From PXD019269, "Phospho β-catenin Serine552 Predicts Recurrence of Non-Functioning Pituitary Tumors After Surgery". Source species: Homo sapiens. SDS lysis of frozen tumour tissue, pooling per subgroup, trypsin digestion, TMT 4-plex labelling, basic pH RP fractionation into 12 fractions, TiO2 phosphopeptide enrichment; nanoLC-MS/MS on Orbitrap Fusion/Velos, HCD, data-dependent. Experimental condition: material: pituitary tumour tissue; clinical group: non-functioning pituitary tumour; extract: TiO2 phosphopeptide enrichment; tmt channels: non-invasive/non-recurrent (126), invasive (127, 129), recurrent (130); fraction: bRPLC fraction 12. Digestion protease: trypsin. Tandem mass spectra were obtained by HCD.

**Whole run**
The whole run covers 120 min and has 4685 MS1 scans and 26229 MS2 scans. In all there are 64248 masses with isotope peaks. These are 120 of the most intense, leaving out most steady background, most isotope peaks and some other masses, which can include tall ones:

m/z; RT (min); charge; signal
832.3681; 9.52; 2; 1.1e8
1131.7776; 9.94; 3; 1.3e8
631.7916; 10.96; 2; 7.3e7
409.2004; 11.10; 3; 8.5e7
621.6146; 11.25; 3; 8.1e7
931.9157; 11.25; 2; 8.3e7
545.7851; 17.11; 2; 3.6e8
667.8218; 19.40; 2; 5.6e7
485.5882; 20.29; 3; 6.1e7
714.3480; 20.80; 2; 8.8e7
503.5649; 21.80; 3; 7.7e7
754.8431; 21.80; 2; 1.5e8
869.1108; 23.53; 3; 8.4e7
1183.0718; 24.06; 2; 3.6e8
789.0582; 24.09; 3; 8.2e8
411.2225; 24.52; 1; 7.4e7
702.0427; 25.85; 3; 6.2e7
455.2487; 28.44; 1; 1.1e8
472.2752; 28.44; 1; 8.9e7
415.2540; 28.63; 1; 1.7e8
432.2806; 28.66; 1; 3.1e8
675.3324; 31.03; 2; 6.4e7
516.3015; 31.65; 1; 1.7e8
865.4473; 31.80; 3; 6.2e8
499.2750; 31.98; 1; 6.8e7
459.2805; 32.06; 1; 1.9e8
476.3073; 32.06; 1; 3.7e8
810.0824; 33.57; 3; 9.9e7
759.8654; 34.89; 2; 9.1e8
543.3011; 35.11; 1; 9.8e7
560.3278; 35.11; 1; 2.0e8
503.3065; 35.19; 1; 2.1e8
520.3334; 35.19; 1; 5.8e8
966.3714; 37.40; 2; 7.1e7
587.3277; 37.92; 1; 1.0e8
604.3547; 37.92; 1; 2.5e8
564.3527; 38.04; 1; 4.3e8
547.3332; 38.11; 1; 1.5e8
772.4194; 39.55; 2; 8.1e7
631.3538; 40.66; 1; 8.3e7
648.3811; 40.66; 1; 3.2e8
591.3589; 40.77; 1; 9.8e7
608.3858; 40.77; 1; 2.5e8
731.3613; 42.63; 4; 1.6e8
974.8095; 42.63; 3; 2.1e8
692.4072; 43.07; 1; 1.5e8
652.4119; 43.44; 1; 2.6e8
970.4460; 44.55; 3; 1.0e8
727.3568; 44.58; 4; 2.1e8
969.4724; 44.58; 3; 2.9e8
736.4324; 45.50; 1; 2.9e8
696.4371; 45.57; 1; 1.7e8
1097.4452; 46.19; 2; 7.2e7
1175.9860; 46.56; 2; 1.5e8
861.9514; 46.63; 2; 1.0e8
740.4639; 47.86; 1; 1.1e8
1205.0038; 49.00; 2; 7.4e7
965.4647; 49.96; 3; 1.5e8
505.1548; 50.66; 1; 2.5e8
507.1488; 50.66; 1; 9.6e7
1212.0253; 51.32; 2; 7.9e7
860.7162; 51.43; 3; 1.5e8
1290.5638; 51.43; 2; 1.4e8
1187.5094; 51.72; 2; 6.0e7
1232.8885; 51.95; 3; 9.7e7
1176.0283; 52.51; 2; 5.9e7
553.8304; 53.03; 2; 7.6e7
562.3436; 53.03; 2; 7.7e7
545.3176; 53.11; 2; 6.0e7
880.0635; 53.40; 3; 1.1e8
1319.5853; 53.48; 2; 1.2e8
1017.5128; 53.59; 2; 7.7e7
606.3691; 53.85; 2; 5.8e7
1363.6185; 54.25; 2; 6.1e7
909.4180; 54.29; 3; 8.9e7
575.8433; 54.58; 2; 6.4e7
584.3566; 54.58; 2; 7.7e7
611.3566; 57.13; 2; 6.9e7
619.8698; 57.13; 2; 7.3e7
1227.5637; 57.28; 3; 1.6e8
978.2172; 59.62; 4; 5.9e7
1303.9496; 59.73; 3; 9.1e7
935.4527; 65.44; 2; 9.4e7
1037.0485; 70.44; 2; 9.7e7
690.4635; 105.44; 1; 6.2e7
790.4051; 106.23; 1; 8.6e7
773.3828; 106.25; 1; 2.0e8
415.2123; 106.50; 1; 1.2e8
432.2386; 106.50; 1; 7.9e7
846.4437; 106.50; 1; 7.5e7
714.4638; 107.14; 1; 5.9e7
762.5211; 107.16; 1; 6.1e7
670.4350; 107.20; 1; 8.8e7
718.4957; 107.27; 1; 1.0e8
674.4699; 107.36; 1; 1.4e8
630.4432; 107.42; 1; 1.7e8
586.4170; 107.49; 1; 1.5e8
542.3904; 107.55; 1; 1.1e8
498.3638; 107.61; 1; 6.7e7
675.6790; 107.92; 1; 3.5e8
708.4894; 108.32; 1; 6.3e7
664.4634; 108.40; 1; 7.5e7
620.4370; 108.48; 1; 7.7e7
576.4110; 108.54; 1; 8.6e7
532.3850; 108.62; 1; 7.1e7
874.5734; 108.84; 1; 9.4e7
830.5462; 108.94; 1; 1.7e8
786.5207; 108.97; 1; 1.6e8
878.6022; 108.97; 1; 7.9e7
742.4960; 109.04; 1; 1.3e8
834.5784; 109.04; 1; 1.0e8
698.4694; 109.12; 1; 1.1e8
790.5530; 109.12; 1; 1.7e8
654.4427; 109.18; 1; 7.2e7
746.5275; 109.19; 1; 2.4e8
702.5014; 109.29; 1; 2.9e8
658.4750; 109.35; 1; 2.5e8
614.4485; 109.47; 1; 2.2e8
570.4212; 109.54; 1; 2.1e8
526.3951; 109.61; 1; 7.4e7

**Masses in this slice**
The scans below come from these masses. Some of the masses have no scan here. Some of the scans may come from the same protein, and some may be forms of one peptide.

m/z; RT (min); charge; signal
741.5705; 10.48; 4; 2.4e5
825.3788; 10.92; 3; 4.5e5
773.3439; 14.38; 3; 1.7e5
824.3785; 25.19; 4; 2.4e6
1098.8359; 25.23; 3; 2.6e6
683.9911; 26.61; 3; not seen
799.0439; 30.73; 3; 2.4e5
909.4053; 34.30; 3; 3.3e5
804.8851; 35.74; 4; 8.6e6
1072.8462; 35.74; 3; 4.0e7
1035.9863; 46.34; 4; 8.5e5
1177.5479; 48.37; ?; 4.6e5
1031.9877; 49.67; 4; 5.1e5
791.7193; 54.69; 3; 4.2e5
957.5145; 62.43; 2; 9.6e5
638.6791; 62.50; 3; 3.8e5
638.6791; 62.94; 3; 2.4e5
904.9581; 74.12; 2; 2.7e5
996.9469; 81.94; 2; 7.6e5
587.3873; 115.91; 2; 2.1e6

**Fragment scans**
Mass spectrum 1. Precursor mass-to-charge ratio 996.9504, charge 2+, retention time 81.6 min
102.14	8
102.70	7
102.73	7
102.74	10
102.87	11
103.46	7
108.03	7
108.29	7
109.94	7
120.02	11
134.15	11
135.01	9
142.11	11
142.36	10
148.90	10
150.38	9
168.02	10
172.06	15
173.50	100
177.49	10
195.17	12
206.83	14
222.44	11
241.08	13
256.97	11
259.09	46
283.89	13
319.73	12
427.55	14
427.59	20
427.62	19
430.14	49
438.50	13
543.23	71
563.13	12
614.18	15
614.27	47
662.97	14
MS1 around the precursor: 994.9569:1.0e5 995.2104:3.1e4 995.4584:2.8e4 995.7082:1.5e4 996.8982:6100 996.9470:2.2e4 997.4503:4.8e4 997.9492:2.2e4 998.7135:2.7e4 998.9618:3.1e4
Proposed sequence: not identified

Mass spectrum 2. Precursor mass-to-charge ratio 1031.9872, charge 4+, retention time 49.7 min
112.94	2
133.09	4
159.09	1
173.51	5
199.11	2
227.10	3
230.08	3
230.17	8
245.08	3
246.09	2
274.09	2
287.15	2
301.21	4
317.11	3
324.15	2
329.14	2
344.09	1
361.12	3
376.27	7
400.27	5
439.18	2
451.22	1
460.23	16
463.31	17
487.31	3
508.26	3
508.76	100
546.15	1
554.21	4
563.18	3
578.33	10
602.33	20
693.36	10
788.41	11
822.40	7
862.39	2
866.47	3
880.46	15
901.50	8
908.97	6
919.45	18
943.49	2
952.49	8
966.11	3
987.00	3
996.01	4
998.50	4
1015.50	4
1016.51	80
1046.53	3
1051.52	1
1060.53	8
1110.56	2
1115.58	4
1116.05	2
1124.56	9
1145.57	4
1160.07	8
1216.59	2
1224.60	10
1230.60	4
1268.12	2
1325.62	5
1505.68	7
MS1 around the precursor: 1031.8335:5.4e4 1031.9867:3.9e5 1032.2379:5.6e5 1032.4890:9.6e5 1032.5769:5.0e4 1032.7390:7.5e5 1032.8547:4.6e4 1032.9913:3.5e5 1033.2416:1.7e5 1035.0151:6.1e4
Proposed sequence: [TMT6plex]-AVSDWIDEQEK[TMT6plex]GSSEQAESDNMDVPPEDDSK[TMT6plex]
ID confidence: 99%
Peak assignments:
112.94	2	n/a
133.09	4	n/a
159.09	1	Imm-W
173.51	5	n/a
199.11	2	internal-PE-CO
227.10	3	internal-PE
230.08	3	internal-DN
230.17	8	tag ion
245.08	3	internal-DE
246.09	2	internal-NM
274.09	2	n/a
287.15	2	n/a
301.21	4	b1
317.11	3	internal-SDN
324.15	2	internal-PPE
329.14	2	internal-EQA
344.09	1	n/a
361.12	3	internal-DNM
376.27	7	y1
400.27	5	b2
439.18	2	internal-PPED
451.22	1	y6-H2O++
460.23	16	y6++
463.31	17	y2
487.31	3	b3
508.26	3	n/a
508.76	100	y7++
546.15	1	n/a
554.21	4	internal-PPEDD
563.18	3	n/a
578.33	10	y3
602.33	20	b4
693.36	10	y4
788.41	11	b5
822.40	7	y5
862.39	2	n/a
866.47	3	n/a
880.46	15	b11++
901.50	8	b6
908.97	6	b12++
919.45	18	y6
943.49	2	b13-H2O++
952.49	8	b13++
966.11	3	n/a
987.00	3	b14-H2O++
996.01	4	b14++
998.50	4	n/a
1015.50	4	n/a
1016.51	80	n/a
1046.53	3	n/a
1051.52	1	b15-H2O++
1060.53	8	b15++
1110.56	2	n/a
1115.58	4	y8
1116.05	2	b16-NH3++
1124.56	9	b16++
1145.57	4	b8
1160.07	8	b17++
1216.59	2	n/a
1224.60	10	b18++
1230.60	4	y9
1268.12	2	b19++
1325.62	5	b20++
1505.68	7	b23++

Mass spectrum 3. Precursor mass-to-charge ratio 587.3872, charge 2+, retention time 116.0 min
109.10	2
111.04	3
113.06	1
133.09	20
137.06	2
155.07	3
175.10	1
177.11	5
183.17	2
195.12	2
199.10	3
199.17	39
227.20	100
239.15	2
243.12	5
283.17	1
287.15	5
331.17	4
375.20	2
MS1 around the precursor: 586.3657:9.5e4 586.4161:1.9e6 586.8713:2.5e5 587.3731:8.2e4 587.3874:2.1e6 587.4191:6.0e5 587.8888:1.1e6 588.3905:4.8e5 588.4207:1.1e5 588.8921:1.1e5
Proposed sequence: unassigned

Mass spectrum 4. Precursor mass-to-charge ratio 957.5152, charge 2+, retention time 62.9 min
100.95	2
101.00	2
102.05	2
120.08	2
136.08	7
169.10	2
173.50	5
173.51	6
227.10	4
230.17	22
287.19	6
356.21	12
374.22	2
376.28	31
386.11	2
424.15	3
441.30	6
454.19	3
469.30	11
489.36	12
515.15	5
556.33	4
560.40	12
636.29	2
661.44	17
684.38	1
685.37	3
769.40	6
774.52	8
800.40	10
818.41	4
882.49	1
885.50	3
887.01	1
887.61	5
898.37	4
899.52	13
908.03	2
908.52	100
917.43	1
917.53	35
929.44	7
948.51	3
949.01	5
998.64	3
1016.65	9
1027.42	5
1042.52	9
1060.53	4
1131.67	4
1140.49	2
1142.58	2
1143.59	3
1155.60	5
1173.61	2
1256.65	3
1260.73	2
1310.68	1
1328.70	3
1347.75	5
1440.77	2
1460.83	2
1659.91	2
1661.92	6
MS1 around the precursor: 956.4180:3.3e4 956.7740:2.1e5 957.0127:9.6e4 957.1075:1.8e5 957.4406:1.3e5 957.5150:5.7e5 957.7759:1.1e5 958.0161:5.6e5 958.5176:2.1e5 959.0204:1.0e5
Proposed sequence: [TMT6plex]-GS[Phospho]ISEDELITAIK[TMT6plex]
ID confidence: 99%
Peak assignments:
100.95	2	n/a
101.00	2	n/a
102.05	2	Imm-E
120.08	2	n/a
136.08	7	n/a
169.10	2	n/a
173.50	5	n/a
173.51	6	n/a
227.10	4	n/a
230.17	22	tag ion
287.19	6	b1
356.21	12	b2-H3PO4
374.22	2	n/a
376.28	31	y1
386.11	2	n/a
424.15	3	n/a
441.30	6	n/a
454.19	3	b2
469.30	11	b3-H3PO4
489.36	12	y2
515.15	5	n/a
556.33	4	b4-H3PO4
560.40	12	y3
636.29	2	b4-H2O
661.44	17	y4
684.38	1	n/a
685.37	3	b5-H3PO4
769.40	6	n/a
774.52	8	y5
800.40	10	b6-H3PO4
818.41	4	n/a
882.49	1	n/a
885.50	3	n/a
887.01	1	n/a
887.61	5	y6
898.37	4	b6
899.52	13	n/a
908.03	2	n/a
908.52	100	parent-H3PO4++
917.43	1	n/a
917.53	35	n/a
929.44	7	b7-H3PO4
948.51	3	parent-H2O++
949.01	5	parent-H2O++ 13C
998.64	3	y7-H2O
1016.65	9	y7
1027.42	5	b7
1042.52	9	b8-H3PO4
1060.53	4	n/a
1131.67	4	y8
1140.49	2	b8
1142.58	2	n/a
1143.59	3	n/a
1155.60	5	b9-H3PO4
1173.61	2	n/a
1256.65	3	b10-H3PO4
1260.73	2	y9
1310.68	1	n/a
1328.70	3	n/a
1347.75	5	y10
1440.77	2	b12-H3PO4
1460.83	2	y11
1659.91	2	n/a
1661.92	6	n/a

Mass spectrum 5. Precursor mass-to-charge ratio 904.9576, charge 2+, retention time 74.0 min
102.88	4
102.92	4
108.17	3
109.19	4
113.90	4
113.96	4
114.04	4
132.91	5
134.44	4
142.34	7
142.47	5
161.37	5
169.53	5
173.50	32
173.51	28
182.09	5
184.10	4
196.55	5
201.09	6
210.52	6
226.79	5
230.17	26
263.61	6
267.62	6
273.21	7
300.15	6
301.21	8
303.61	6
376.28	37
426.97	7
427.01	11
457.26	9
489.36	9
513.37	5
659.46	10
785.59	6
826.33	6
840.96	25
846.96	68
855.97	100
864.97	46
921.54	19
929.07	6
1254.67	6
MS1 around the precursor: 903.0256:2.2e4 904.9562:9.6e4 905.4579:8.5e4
Proposed sequence: [TMT6plex]-ASS[Phospho]FADMMGILK[TMT6plex]
ID confidence: 75%
Other candidates: [TMT6plex]-AS[Phospho]SFADMMGILK[TMT6plex] (prob. 25%)
Peak assignments, assuming the first:
102.88	4	n/a
102.92	4	n/a
108.17	3	n/a
109.19	4	n/a
113.90	4	n/a
113.96	4	n/a
114.04	4	n/a
132.91	5	n/a
134.44	4	n/a
142.34	7	n/a
142.47	5	n/a
161.37	5	n/a
169.53	5	n/a
173.50	32	n/a
173.51	28	n/a
182.09	5	n/a
184.10	4	n/a
196.55	5	n/a
201.09	6	n/a
210.52	6	n/a
226.79	5	n/a
230.17	26	tag ion
263.61	6	n/a
267.62	6	n/a
273.21	7	a1
300.15	6	n/a
301.21	8	b1
303.61	6	n/a
376.28	37	y1
426.97	7	n/a
427.01	11	n/a
457.26	9	b3-H3PO4
489.36	9	y2
513.37	5	n/a
659.46	10	y4
785.59	6	n/a
826.33	6	n/a
840.96	25	n/a
846.96	68	n/a
855.97	100	parent-H3PO4++
864.97	46	n/a
921.54	19	y6
929.07	6	n/a
1254.67	6	y9

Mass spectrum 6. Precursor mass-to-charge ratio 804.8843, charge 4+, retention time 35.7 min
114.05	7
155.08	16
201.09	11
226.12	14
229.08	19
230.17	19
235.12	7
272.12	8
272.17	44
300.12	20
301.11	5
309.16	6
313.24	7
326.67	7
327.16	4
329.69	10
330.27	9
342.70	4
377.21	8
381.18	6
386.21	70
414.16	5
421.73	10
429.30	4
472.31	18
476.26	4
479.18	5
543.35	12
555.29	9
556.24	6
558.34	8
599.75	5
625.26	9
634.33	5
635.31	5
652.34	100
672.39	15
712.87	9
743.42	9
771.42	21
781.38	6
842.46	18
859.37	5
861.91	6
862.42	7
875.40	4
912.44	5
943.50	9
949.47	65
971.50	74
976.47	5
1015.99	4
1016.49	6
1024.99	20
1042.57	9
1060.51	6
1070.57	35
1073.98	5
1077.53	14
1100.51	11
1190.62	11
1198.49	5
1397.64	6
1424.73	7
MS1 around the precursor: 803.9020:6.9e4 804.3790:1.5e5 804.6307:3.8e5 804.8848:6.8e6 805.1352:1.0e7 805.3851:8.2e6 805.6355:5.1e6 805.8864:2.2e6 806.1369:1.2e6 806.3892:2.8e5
Proposed sequence: [Acetyl]-ADANK[TMT6plex]AEVPGATGGDS[Phospho]PHLQPAEPPGEPR
ID confidence: 98%
Peak assignments:
114.05	7	b1
155.08	16	internal-PG
201.09	11	a2
226.12	14	internal-QP
229.08	19	b2
230.17	19	tag ion
235.12	7	internal-PH
272.12	8	a3
272.17	44	y2
300.12	20	b3
301.11	5	internal-DAN
309.16	6	n/a
313.24	7	n/a
326.67	7	y6++
327.16	4	internal-PGAT
329.69	10	n/a
330.27	9	n/a
342.70	4	n/a
377.21	8	b5-H2O++
381.18	6	internal-EPPG
386.21	70	b5++
414.16	5	b4
421.73	10	b6++
429.30	4	internal-K[TMT6plex]A
472.31	18	internal-NK[TMT6plex]
476.26	4	internal-PHLQ
479.18	5	n/a
543.35	12	internal-ANK[TMT6plex]
555.29	9	y5
556.24	6	n/a
558.34	8	internal-K[TMT6plex]AE
599.75	5	n/a
625.26	9	n/a
634.33	5	y6-H2O
635.31	5	y6-NH3
652.34	100	y6
672.39	15	internal-NK[TMT6plex]AE
712.87	9	y13++
743.42	9	a5
771.42	21	b5
781.38	6	y7
842.46	18	b6
859.37	5	n/a
861.91	6	y17-H3PO4++
862.42	7	y17-H3PO4++ 13C
875.40	4	n/a
912.44	5	y18-H3PO4++
943.50	9	a7
949.47	65	y9
971.50	74	b7
976.47	5	y20-H3PO4++
1015.99	4	n/a
1016.49	6	n/a
1024.99	20	y21-H3PO4++
1042.57	9	a8
1060.51	6	y10-NH3
1070.57	35	b8
1073.98	5	y21++
1077.53	14	y10
1100.51	11	n/a
1190.62	11	y11
1198.49	5	n/a
1397.64	6	n/a
1424.73	7	y13

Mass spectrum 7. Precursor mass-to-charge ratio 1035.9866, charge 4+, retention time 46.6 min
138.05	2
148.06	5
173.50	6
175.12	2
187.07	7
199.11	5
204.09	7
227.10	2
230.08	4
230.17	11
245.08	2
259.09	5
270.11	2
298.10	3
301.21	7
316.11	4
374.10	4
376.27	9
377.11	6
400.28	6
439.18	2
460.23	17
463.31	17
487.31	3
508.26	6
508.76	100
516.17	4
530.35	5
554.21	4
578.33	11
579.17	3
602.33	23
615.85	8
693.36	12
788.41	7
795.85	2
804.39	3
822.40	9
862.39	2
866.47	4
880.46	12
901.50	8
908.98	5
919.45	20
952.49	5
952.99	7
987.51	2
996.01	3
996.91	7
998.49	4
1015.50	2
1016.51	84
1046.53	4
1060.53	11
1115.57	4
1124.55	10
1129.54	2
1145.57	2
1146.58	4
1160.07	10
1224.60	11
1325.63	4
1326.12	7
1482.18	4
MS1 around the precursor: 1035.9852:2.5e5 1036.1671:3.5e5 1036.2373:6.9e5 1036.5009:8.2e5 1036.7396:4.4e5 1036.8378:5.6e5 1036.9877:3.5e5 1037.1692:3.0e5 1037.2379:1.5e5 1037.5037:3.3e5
Against scan 2, the neutral mass is about 16.00 Da heavier. Recurring here: that scan's y2, y3, y4, y5, y6, y6++, y7++ and y8.
Proposed sequence: [TMT6plex]-AVSDWIDEQEK[TMT6plex]GSSEQAESDNM[Oxidation]DVPPEDDSK[TMT6plex]
ID confidence: 99%
Peak assignments:
138.05	2	n/a
148.06	5	n/a
173.50	6	n/a
175.12	2	n/a
187.07	7	n/a
199.11	5	internal-PE-CO
204.09	7	n/a
227.10	2	internal-PE
230.08	4	internal-DN
230.17	11	tag ion
245.08	2	internal-DE
259.09	5	n/a
270.11	2	n/a
298.10	3	n/a
301.21	7	b1
316.11	4	n/a
374.10	4	n/a
376.27	9	y1
377.11	6	internal-DNM[Oxidation]
400.28	6	b2
439.18	2	internal-PPED
460.23	17	y6++
463.31	17	y2
487.31	3	b3
508.26	6	n/a
508.76	100	y7++
516.17	4	n/a
530.35	5	n/a
554.21	4	internal-PPEDD
578.33	11	y3
579.17	3	n/a
602.33	23	b4
615.85	8	n/a
693.36	12	y4
788.41	7	b5
795.85	2	n/a
804.39	3	y5-H2O
822.40	9	y5
862.39	2	n/a
866.47	4	n/a
880.46	12	b11++
901.50	8	b6
908.98	5	b12++
919.45	20	y6
952.49	5	b13++
952.99	7	b13++ 13C
987.51	2	n/a
996.01	3	b14++
996.91	7	n/a
998.49	4	y7-H2O
1015.50	2	n/a
1016.51	84	n/a
1046.53	4	n/a
1060.53	11	b15++
1115.57	4	y8
1124.55	10	b16++
1129.54	2	n/a
1145.57	2	b8
1146.58	4	n/a
1160.07	10	b17++
1224.60	11	b18++
1325.63	4	b20++
1326.12	7	b20++ 13C
1482.18	4	n/a

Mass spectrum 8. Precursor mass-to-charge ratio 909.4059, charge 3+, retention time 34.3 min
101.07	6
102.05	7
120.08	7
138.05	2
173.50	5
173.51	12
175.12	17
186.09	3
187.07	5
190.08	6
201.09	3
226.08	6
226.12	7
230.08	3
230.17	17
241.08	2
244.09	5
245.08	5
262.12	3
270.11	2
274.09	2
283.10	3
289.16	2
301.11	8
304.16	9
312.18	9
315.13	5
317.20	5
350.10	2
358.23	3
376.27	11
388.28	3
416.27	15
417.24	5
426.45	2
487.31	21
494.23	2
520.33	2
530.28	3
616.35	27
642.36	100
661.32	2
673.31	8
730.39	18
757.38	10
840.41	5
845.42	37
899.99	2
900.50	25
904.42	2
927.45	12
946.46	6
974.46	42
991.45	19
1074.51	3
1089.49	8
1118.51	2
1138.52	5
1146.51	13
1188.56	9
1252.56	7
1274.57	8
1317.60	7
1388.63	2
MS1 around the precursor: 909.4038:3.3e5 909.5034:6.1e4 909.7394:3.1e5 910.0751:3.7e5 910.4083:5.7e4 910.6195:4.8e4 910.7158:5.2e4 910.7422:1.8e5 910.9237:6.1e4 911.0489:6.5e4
Proposed sequence: [TMT6plex]-SVAENDEN[Deamidated]GQAENFSM[Oxidation]DPQLER
ID confidence: 99%
Peak assignments:
101.07	6	Imm-Q
102.05	7	Imm-E
120.08	7	Imm-F
138.05	2	n/a
173.50	5	n/a
173.51	12	n/a
175.12	17	y1
186.09	3	internal-GQ
187.07	5	n/a
190.08	6	n/a
201.09	3	internal-AE
226.08	6	internal-EN-H2O
226.12	7	internal-PQ
230.08	3	internal-ND
230.17	17	tag ion
241.08	2	n/a
244.09	5	internal-EN
245.08	5	internal-DE
262.12	3	internal-NF
270.11	2	n/a
274.09	2	n/a
283.10	3	n/a
289.16	2	n/a
301.11	8	internal-N[Deamidated]GQ
304.16	9	y2
312.18	9	n/a
315.13	5	internal-AEN
317.20	5	b1
350.10	2	internal-SM[Oxidation]D
358.23	3	n/a
376.27	11	n/a
388.28	3	a2
416.27	15	b2
417.24	5	y3
426.45	2	n/a
487.31	21	b3
494.23	2	n/a
520.33	2	n/a
530.28	3	n/a
616.35	27	b4
642.36	100	y5
661.32	2	n/a
673.31	8	n/a
730.39	18	b5
757.38	10	y6
840.41	5	n/a
845.42	37	b6
899.99	2	n/a
900.50	25	n/a
904.42	2	y7
927.45	12	y8-CH4SO
946.46	6	a7
974.46	42	b7
991.45	19	y8
1074.51	3	y9-CH4SO
1089.49	8	b8
1118.51	2	n/a
1138.52	5	y9
1146.51	13	b9
1188.56	9	y10-CH4SO
1252.56	7	y10
1274.57	8	b10
1317.60	7	y11-CH4SO
1388.63	2	y12-CH4SO

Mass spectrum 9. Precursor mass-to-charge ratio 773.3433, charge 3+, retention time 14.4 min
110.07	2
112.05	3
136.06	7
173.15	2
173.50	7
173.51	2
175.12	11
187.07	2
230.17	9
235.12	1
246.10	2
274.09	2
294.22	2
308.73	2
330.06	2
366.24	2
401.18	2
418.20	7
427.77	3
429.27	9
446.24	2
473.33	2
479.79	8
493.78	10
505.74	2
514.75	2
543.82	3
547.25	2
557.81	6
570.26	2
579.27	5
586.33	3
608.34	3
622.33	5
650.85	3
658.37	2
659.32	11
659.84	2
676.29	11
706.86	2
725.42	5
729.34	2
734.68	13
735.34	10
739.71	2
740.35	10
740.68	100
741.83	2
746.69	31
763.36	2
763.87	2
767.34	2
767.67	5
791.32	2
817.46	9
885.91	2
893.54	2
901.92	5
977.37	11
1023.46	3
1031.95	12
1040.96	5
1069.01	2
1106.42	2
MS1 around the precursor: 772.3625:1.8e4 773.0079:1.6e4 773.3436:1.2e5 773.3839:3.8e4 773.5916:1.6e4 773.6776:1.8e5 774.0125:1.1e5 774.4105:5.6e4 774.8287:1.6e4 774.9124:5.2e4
Proposed sequence: [TMT6plex]-K[TMT6plex]GSGS[Phospho]EQEGEDEEGGER
ID confidence: 90%
Other candidates: [TMT6plex]-K[TMT6plex]GS[Phospho]GSEQEGEDEEGGER (prob. 5%)
Peak assignments, assuming the first:
110.07	2	n/a
112.05	3	n/a
136.06	7	n/a
173.15	2	n/a
173.50	7	n/a
173.51	2	n/a
175.12	11	y1
187.07	2	internal-EG
230.17	9	tag ion
235.12	1	n/a
246.10	2	n/a
274.09	2	n/a
294.22	2	b1++
308.73	2	n/a
330.06	2	n/a
366.24	2	b3++
401.18	2	y4-NH3
418.20	7	y4
427.77	3	n/a
429.27	9	b5-H3PO4++
446.24	2	n/a
473.33	2	n/a
479.79	8	n/a
493.78	10	b6-H3PO4++
505.74	2	n/a
514.75	2	n/a
543.82	3	n/a
547.25	2	y5
557.81	6	b7-H3PO4++
570.26	2	n/a
579.27	5	n/a
586.33	3	n/a
608.34	3	n/a
622.33	5	b8-H3PO4++
650.85	3	b9-H3PO4++
658.37	2	n/a
659.32	11	n/a
659.84	2	n/a
676.29	11	y6
706.86	2	n/a
725.42	5	n/a
729.34	2	n/a
734.68	13	n/a
735.34	10	n/a
739.71	2	n/a
740.35	10	n/a
740.68	100	parent-H3PO4+++
741.83	2	n/a
746.69	31	n/a
763.36	2	n/a
763.87	2	n/a
767.34	2	parent-H2O+++
767.67	5	parent-NH3+++
791.32	2	y7
817.46	9	n/a
885.91	2	n/a
893.54	2	n/a
901.92	5	b13-H3PO4++
977.37	11	y9
1023.46	3	b16-H3PO4++
1031.95	12	n/a
1040.96	5	n/a
1069.01	2	n/a
1106.42	2	y10

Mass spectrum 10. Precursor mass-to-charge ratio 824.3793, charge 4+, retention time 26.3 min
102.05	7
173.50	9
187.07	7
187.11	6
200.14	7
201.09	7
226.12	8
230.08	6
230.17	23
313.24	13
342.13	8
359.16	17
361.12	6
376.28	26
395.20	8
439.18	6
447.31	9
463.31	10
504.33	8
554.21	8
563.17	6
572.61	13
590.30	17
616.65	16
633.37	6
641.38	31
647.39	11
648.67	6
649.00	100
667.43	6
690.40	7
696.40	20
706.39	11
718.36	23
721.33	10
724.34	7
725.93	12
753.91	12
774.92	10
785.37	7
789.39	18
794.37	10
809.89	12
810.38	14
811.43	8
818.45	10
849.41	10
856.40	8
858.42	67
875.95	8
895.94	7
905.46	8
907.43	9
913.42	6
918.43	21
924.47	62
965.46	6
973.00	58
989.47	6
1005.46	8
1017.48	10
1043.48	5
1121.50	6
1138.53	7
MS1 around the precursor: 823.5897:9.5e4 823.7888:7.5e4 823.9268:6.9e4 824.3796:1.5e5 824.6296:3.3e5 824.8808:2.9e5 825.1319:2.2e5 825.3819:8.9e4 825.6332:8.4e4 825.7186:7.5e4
Proposed sequence: GSSEQAESDNMDVPPEDDSK[TMT6plex]EGAGEQK[TMT6plex]
ID confidence: 90%
Peak assignments:
102.05	7	Imm-E
173.50	9	n/a
187.07	7	n/a
187.11	6	n/a
200.14	7	n/a
201.09	7	n/a
226.12	8	n/a
230.08	6	n/a
230.17	23	tag ion
313.24	13	n/a
342.13	8	internal-PED
359.16	17	n/a
361.12	6	internal-DNM
376.28	26	y1
395.20	8	n/a
439.18	6	internal-PPED
447.31	9	n/a
463.31	10	n/a
504.33	8	y2
554.21	8	internal-PPEDD
563.17	6	n/a
572.61	13	n/a
590.30	17	n/a
616.65	16	y13+++
633.37	6	y3
641.38	31	n/a
647.39	11	n/a
648.67	6	n/a
649.00	100	y14+++
667.43	6	n/a
690.40	7	y4
696.40	20	y9++
706.39	11	n/a
718.36	23	n/a
721.33	10	n/a
724.34	7	n/a
725.93	12	n/a
753.91	12	y10++
774.92	10	n/a
785.37	7	n/a
789.39	18	n/a
794.37	10	n/a
809.89	12	n/a
810.38	14	n/a
811.43	8	y11++
818.45	10	y6
849.41	10	n/a
856.40	8	n/a
858.42	67	n/a
875.95	8	y12++
895.94	7	n/a
905.46	8	n/a
907.43	9	n/a
913.42	6	n/a
918.43	21	n/a
924.47	62	y13++
965.46	6	n/a
973.00	58	y14++
989.47	6	n/a
1005.46	8	n/a
1017.48	10	n/a
1043.48	5	n/a
1121.50	6	n/a
1138.53	7	n/a

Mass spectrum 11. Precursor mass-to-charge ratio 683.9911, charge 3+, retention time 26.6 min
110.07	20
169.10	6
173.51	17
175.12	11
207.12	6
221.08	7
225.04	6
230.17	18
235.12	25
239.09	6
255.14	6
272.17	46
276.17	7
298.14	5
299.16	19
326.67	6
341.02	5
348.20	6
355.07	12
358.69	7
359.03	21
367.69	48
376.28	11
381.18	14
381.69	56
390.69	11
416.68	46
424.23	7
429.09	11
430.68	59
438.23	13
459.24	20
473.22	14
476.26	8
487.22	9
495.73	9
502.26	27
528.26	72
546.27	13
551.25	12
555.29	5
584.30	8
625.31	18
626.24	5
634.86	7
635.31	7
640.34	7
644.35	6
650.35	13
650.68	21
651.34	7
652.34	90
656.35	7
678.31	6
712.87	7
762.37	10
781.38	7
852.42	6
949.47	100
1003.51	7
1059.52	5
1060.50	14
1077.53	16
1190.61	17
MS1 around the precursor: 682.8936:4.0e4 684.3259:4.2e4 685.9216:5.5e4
Against scan 6, this peptide measures about 1166.56 Da lighter. Shared peaks include that scan's y5, y6, y6++, y7, y9, y10, y11 and y13++.
Proposed sequence: [TMT6plex]-GGDS[Phospho]PHLQPAEPPGEPR
ID confidence: 99%
Peak assignments:
110.07	20	Imm-H
169.10	6	internal-PA
173.51	17	n/a
175.12	11	y1
207.12	6	internal-PH-CO
221.08	7	n/a
225.04	6	n/a
230.17	18	tag ion
235.12	25	internal-PH
239.09	6	n/a
255.14	6	y2-NH3
272.17	46	y2
276.17	7	n/a
298.14	5	internal-PAE
299.16	19	n/a
326.67	6	y6++
341.02	5	n/a
348.20	6	internal-PHL
355.07	12	n/a
358.69	7	n/a
359.03	21	n/a
367.69	48	n/a
376.28	11	n/a
381.18	14	internal-EPPG
381.69	56	b6-H3PO4++
390.69	11	n/a
416.68	46	n/a
424.23	7	n/a
429.09	11	n/a
430.68	59	b6++
438.23	13	b7-H3PO4++
459.24	20	b3
473.22	14	n/a
476.26	8	internal-PHLQ
487.22	9	b7++
495.73	9	n/a
502.26	27	b8-H3PO4++
528.26	72	b4-H3PO4
546.27	13	n/a
551.25	12	b8++
555.29	5	y5
584.30	8	n/a
625.31	18	b5-H3PO4
626.24	5	b4
634.86	7	n/a
635.31	7	y6-NH3
640.34	7	n/a
644.35	6	internal-PHLQPA
650.35	13	n/a
650.68	21	n/a
651.34	7	n/a
652.34	90	y6
656.35	7	n/a
678.31	6	parent-NH3+++
712.87	7	y13++
762.37	10	b6-H3PO4
781.38	7	y7
852.42	6	y8
949.47	100	y9
1003.51	7	b8-H3PO4
1059.52	5	y10-H2O
1060.50	14	y10-NH3
1077.53	16	y10
1190.61	17	y11

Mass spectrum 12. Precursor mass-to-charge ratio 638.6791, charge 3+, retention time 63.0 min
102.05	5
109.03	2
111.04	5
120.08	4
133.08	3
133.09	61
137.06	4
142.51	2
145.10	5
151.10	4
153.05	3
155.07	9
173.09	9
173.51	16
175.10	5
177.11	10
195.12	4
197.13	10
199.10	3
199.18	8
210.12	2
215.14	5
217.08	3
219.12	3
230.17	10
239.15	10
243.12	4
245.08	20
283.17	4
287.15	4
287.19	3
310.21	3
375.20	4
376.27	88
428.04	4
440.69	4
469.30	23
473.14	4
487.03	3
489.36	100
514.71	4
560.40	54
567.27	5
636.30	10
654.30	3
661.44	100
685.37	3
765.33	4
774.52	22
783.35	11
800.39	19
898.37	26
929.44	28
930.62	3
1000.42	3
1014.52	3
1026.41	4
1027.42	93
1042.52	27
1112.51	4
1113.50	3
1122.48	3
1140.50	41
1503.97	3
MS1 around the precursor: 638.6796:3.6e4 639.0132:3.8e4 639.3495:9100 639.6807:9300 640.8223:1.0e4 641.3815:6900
The same neutral mass as scan 4, at another charge and at about the same time. Shared peaks include scan 4's b6, b7, b8, y1, y2, y3, y4 and y5.
Proposed sequence: [TMT6plex]-GS[Phospho]ISEDELITAIK[TMT6plex]
ID confidence: 99%
Peak assignments:
102.05	5	Imm-E
109.03	2	n/a
111.04	5	n/a
120.08	4	n/a
133.08	3	n/a
133.09	61	n/a
137.06	4	n/a
142.51	2	n/a
145.10	5	internal-TA-CO
151.10	4	n/a
153.05	3	n/a
155.07	9	n/a
173.09	9	internal-TA
173.51	16	n/a
175.10	5	n/a
177.11	10	n/a
195.12	4	n/a
197.13	10	internal-IT-H2O
199.10	3	n/a
199.18	8	n/a
210.12	2	n/a
215.14	5	internal-IT
217.08	3	internal-SE
219.12	3	n/a
230.17	10	tag ion
239.15	10	n/a
243.12	4	n/a
245.08	20	internal-ED
283.17	4	n/a
287.15	4	n/a
287.19	3	b1
310.21	3	n/a
375.20	4	n/a
376.27	88	y1
428.04	4	n/a
440.69	4	n/a
469.30	23	b3-H3PO4
473.14	4	n/a
487.03	3	n/a
489.36	100	y2
514.71	4	n/a
560.40	54	y3
567.27	5	b3
636.30	10	b4-H2O
654.30	3	b4
661.44	100	y4
685.37	3	b5-H3PO4
765.33	4	b5-H2O
774.52	22	y5
783.35	11	b5
800.39	19	b6-H3PO4
898.37	26	b6
929.44	28	b7-H3PO4
930.62	3	n/a
1000.42	3	n/a
1014.52	3	n/a
1026.41	4	n/a
1027.42	93	b7
1042.52	27	b8-H3PO4
1112.51	4	n/a
1113.50	3	n/a
1122.48	3	b8-H2O
1140.50	41	b8
1503.97	3	n/a

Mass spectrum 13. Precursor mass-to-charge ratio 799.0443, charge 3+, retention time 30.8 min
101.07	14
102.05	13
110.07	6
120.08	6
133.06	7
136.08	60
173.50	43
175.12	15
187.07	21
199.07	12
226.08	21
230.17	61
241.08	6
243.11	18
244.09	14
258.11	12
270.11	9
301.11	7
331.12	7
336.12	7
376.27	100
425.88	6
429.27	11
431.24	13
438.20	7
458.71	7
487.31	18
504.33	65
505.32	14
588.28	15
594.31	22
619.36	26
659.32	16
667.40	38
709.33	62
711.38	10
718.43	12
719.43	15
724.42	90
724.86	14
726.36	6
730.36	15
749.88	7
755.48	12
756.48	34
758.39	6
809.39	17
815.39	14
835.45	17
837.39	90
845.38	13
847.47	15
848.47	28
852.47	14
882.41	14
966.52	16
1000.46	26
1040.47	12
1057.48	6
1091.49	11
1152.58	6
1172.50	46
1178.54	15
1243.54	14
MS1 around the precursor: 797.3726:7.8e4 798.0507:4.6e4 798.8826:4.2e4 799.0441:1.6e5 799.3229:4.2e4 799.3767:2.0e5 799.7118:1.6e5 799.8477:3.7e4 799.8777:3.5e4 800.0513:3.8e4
Proposed sequence: [TMT6plex]-SNYDQYGDAGENQGYQK[TMT6plex]
ID confidence: 99%
Peak assignments:
101.07	14	Imm-Q
102.05	13	Imm-E
110.07	6	n/a
120.08	6	n/a
133.06	7	n/a
136.08	60	Imm-Y
173.50	43	n/a
175.12	15	n/a
187.07	21	internal-DA
199.07	12	n/a
226.08	21	n/a
230.17	61	tag ion
241.08	6	n/a
243.11	18	internal-NQ
244.09	14	internal-DQ
258.11	12	internal-AGE
270.11	9	n/a
301.11	7	internal-GEN
331.12	7	n/a
336.12	7	internal-YGD
376.27	100	y1
425.88	6	n/a
429.27	11	n/a
431.24	13	b2
438.20	7	n/a
458.71	7	n/a
487.31	18	y2-NH3
504.33	65	y2
505.32	14	n/a
588.28	15	n/a
594.31	22	b3
619.36	26	n/a
659.32	16	n/a
667.40	38	y3
709.33	62	b4
711.38	10	n/a
718.43	12	n/a
719.43	15	n/a
724.42	90	y4
724.86	14	n/a
726.36	6	n/a
730.36	15	n/a
749.88	7	n/a
755.48	12	n/a
756.48	34	n/a
758.39	6	n/a
809.39	17	a5
815.39	14	n/a
835.45	17	y5-NH3
837.39	90	b5
845.38	13	n/a
847.47	15	n/a
848.47	28	n/a
852.47	14	y5
882.41	14	n/a
966.52	16	y6
1000.46	26	b6
1040.47	12	n/a
1057.48	6	b7
1091.49	11	n/a
1152.58	6	y8
1172.50	46	b8
1178.54	15	n/a
1243.54	14	b9

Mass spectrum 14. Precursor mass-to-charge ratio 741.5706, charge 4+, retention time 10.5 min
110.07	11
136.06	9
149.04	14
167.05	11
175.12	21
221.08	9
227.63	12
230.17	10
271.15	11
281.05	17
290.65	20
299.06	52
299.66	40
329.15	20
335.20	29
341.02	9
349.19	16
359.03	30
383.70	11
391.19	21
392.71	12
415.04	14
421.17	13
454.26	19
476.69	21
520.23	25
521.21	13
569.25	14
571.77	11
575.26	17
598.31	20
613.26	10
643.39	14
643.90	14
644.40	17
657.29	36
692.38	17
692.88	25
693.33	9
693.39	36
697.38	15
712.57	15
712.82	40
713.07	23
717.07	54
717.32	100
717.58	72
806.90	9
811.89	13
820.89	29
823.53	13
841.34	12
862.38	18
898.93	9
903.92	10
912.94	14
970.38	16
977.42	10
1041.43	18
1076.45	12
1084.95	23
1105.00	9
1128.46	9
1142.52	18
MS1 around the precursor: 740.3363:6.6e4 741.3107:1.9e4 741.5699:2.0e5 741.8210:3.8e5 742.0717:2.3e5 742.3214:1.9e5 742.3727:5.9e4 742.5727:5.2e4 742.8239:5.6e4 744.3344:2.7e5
Proposed sequence: [TMT6plex]-SHSGVSENDSRPASPSAES[Phospho]DHESER
ID confidence: 99%
Peak assignments:
110.07	11	Imm-H
136.06	9	n/a
149.04	14	n/a
167.05	11	n/a
175.12	21	y1
221.08	9	n/a
227.63	12	b2++
230.17	10	tag ion
271.15	11	b3++
281.05	17	n/a
290.65	20	b4-H2O++
299.06	52	n/a
299.66	40	b4++
329.15	20	y5++
335.20	29	n/a
341.02	9	n/a
349.19	16	b5++
359.03	30	n/a
383.70	11	b6-H2O++
391.19	21	y3
392.71	12	b6++
415.04	14	n/a
421.17	13	y7-H3PO4++
454.26	19	b2
476.69	21	n/a
520.23	25	y4
521.21	13	y9-H3PO4++
569.25	14	n/a
571.77	11	b9++
575.26	17	n/a
598.31	20	b4
613.26	10	y11-H3PO4++
643.39	14	n/a
643.90	14	n/a
644.40	17	n/a
657.29	36	y5
692.38	17	n/a
692.88	25	n/a
693.33	9	b11++
693.39	36	n/a
697.38	15	b5
712.57	15	n/a
712.82	40	n/a
713.07	23	n/a
717.07	54	parent-H3PO4++++
717.32	100	parent-H3PO4++++ 13C
717.58	72	parent-H3PO4++++ 13C2
806.90	9	n/a
811.89	13	b14-H2O++
820.89	29	b14++
823.53	13	n/a
841.34	12	y7-H3PO4
862.38	18	y16-H3PO4++
898.93	9	n/a
903.92	10	b16-H2O++
912.94	14	b16++
970.38	16	y8-H3PO4
977.42	10	n/a
1041.43	18	y9-H3PO4
1076.45	12	n/a
1084.95	23	y20-H3PO4++
1105.00	9	b20-H3PO4++
1128.46	9	y10-H3PO4
1142.52	18	b9

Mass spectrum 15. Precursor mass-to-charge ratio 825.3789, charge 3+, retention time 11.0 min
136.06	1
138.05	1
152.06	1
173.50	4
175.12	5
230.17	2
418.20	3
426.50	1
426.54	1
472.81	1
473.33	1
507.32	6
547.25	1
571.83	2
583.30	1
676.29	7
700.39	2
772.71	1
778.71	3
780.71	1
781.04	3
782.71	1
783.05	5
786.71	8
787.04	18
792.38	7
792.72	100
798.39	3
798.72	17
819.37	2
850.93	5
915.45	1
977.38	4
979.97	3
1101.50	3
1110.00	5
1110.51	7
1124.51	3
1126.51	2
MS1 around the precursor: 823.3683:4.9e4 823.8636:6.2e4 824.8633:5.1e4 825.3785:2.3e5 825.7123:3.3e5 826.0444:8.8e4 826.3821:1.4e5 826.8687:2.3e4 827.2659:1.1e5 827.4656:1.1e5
Relative to scan 9, this peptide measures about 156.11 Da heavier. The peaks in common include that scan's y1, y4, y5, y6 and y9.
Proposed sequence: [TMT6plex]-RK[TMT6plex]GSGS[Phospho]EQEGEDEEGGER
ID confidence: 85%
Other candidates: [TMT6plex]-RK[TMT6plex]GS[Phospho]GSEQEGEDEEGGER (prob. 5%)
Peak assignments, assuming the first:
136.06	1	n/a
138.05	1	n/a
152.06	1	n/a
173.50	4	n/a
175.12	5	y1
230.17	2	tag ion
418.20	3	y4
426.50	1	n/a
426.54	1	n/a
472.81	1	b5++
473.33	1	n/a
507.32	6	b6-H3PO4++
547.25	1	y5
571.83	2	b7-H3PO4++
583.30	1	n/a
676.29	7	y6
700.39	2	b9-H3PO4++
772.71	1	n/a
778.71	3	n/a
780.71	1	n/a
781.04	3	n/a
782.71	1	n/a
783.05	5	n/a
786.71	8	n/a
787.04	18	n/a
792.38	7	n/a
792.72	100	parent-H3PO4+++
798.39	3	n/a
798.72	17	n/a
819.37	2	parent-H2O+++
850.93	5	b12-H3PO4++
915.45	1	b13-H3PO4++
977.38	4	y9
979.97	3	b14-H3PO4++
1101.50	3	n/a
1110.00	5	n/a
1110.51	7	n/a
1124.51	3	n/a
1126.51	2	n/a

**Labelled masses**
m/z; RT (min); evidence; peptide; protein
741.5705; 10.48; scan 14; [TMT6plex]-SHSGVSENDSRPASPSAES[Phospho]DHESER; CTR9
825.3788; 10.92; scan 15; [TMT6plex]-RK[TMT6plex]GSGS[Phospho]EQEGEDEEGGER (site uncertain); CTR9
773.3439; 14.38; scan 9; [TMT6plex]-K[TMT6plex]GSGS[Phospho]EQEGEDEEGGER (site uncertain); CTR9
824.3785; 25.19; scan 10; GSSEQAESDNMDVPPEDDSK[TMT6plex]EGAGEQK[TMT6plex]; ILF3
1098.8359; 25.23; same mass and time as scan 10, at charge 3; GSSEQAESDNMDVPPEDDSK[TMT6plex]EGAGEQK[TMT6plex]; ILF3
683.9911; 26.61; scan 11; [TMT6plex]-GGDS[Phospho]PHLQPAEPPGEPR; MYEF2
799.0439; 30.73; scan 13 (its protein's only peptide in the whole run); [TMT6plex]-SNYDQYGDAGENQGYQK[TMT6plex]; DNAJC16 (rests on one peptide)
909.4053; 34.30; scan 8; [TMT6plex]-SVAENDEN[Deamidated]GQAENFSM[Oxidation]DPQLER; DNM3
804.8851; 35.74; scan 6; [Acetyl]-ADANK[TMT6plex]AEVPGATGGDS[Phospho]PHLQPAEPPGEPR; MYEF2
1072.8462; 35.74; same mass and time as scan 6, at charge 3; [Acetyl]-ADANK[TMT6plex]AEVPGATGGDS[Phospho]PHLQPAEPPGEPR; MYEF2
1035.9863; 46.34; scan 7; [TMT6plex]-AVSDWIDEQEK[TMT6plex]GSSEQAESDNM[Oxidation]DVPPEDDSK[TMT6plex]; ILF3
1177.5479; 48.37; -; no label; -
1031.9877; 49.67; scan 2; [TMT6plex]-AVSDWIDEQEK[TMT6plex]GSSEQAESDNMDVPPEDDSK[TMT6plex]; ILF3
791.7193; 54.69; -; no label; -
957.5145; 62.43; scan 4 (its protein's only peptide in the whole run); [TMT6plex]-GS[Phospho]ISEDELITAIK[TMT6plex]; RTN1 (rests on one peptide)
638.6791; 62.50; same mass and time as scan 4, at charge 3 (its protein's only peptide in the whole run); [TMT6plex]-GS[Phospho]ISEDELITAIK[TMT6plex]; RTN1 (rests on one peptide)
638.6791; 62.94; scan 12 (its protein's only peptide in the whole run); [TMT6plex]-GS[Phospho]ISEDELITAIK[TMT6plex]; RTN1 (rests on one peptide)
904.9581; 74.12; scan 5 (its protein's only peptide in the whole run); [TMT6plex]-ASS[Phospho]FADMMGILK[TMT6plex] (site uncertain); MTFR1L (rests on one peptide)
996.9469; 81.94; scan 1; no label; -
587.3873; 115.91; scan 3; no label; -

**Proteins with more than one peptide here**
- Scans 2, 7 and 10: 2 peptides of Interleukin enhancer-binding factor 3 (ILF3, Q12906). These scans cover residues 44-81 of its 894 residues.
- Scans 6 and 11: 2 peptides of Myelin expression factor 2 (MYEF2, Q9P2K5). These scans cover residues 2-30 of its 600 residues.
- Scans 9, 14 and 15: 3 peptides of RNA polymerase-associated protein CTR9 homolog (CTR9, Q6PD62). These scans cover residues 938-955 and 1112-1136 of its 1173 residues.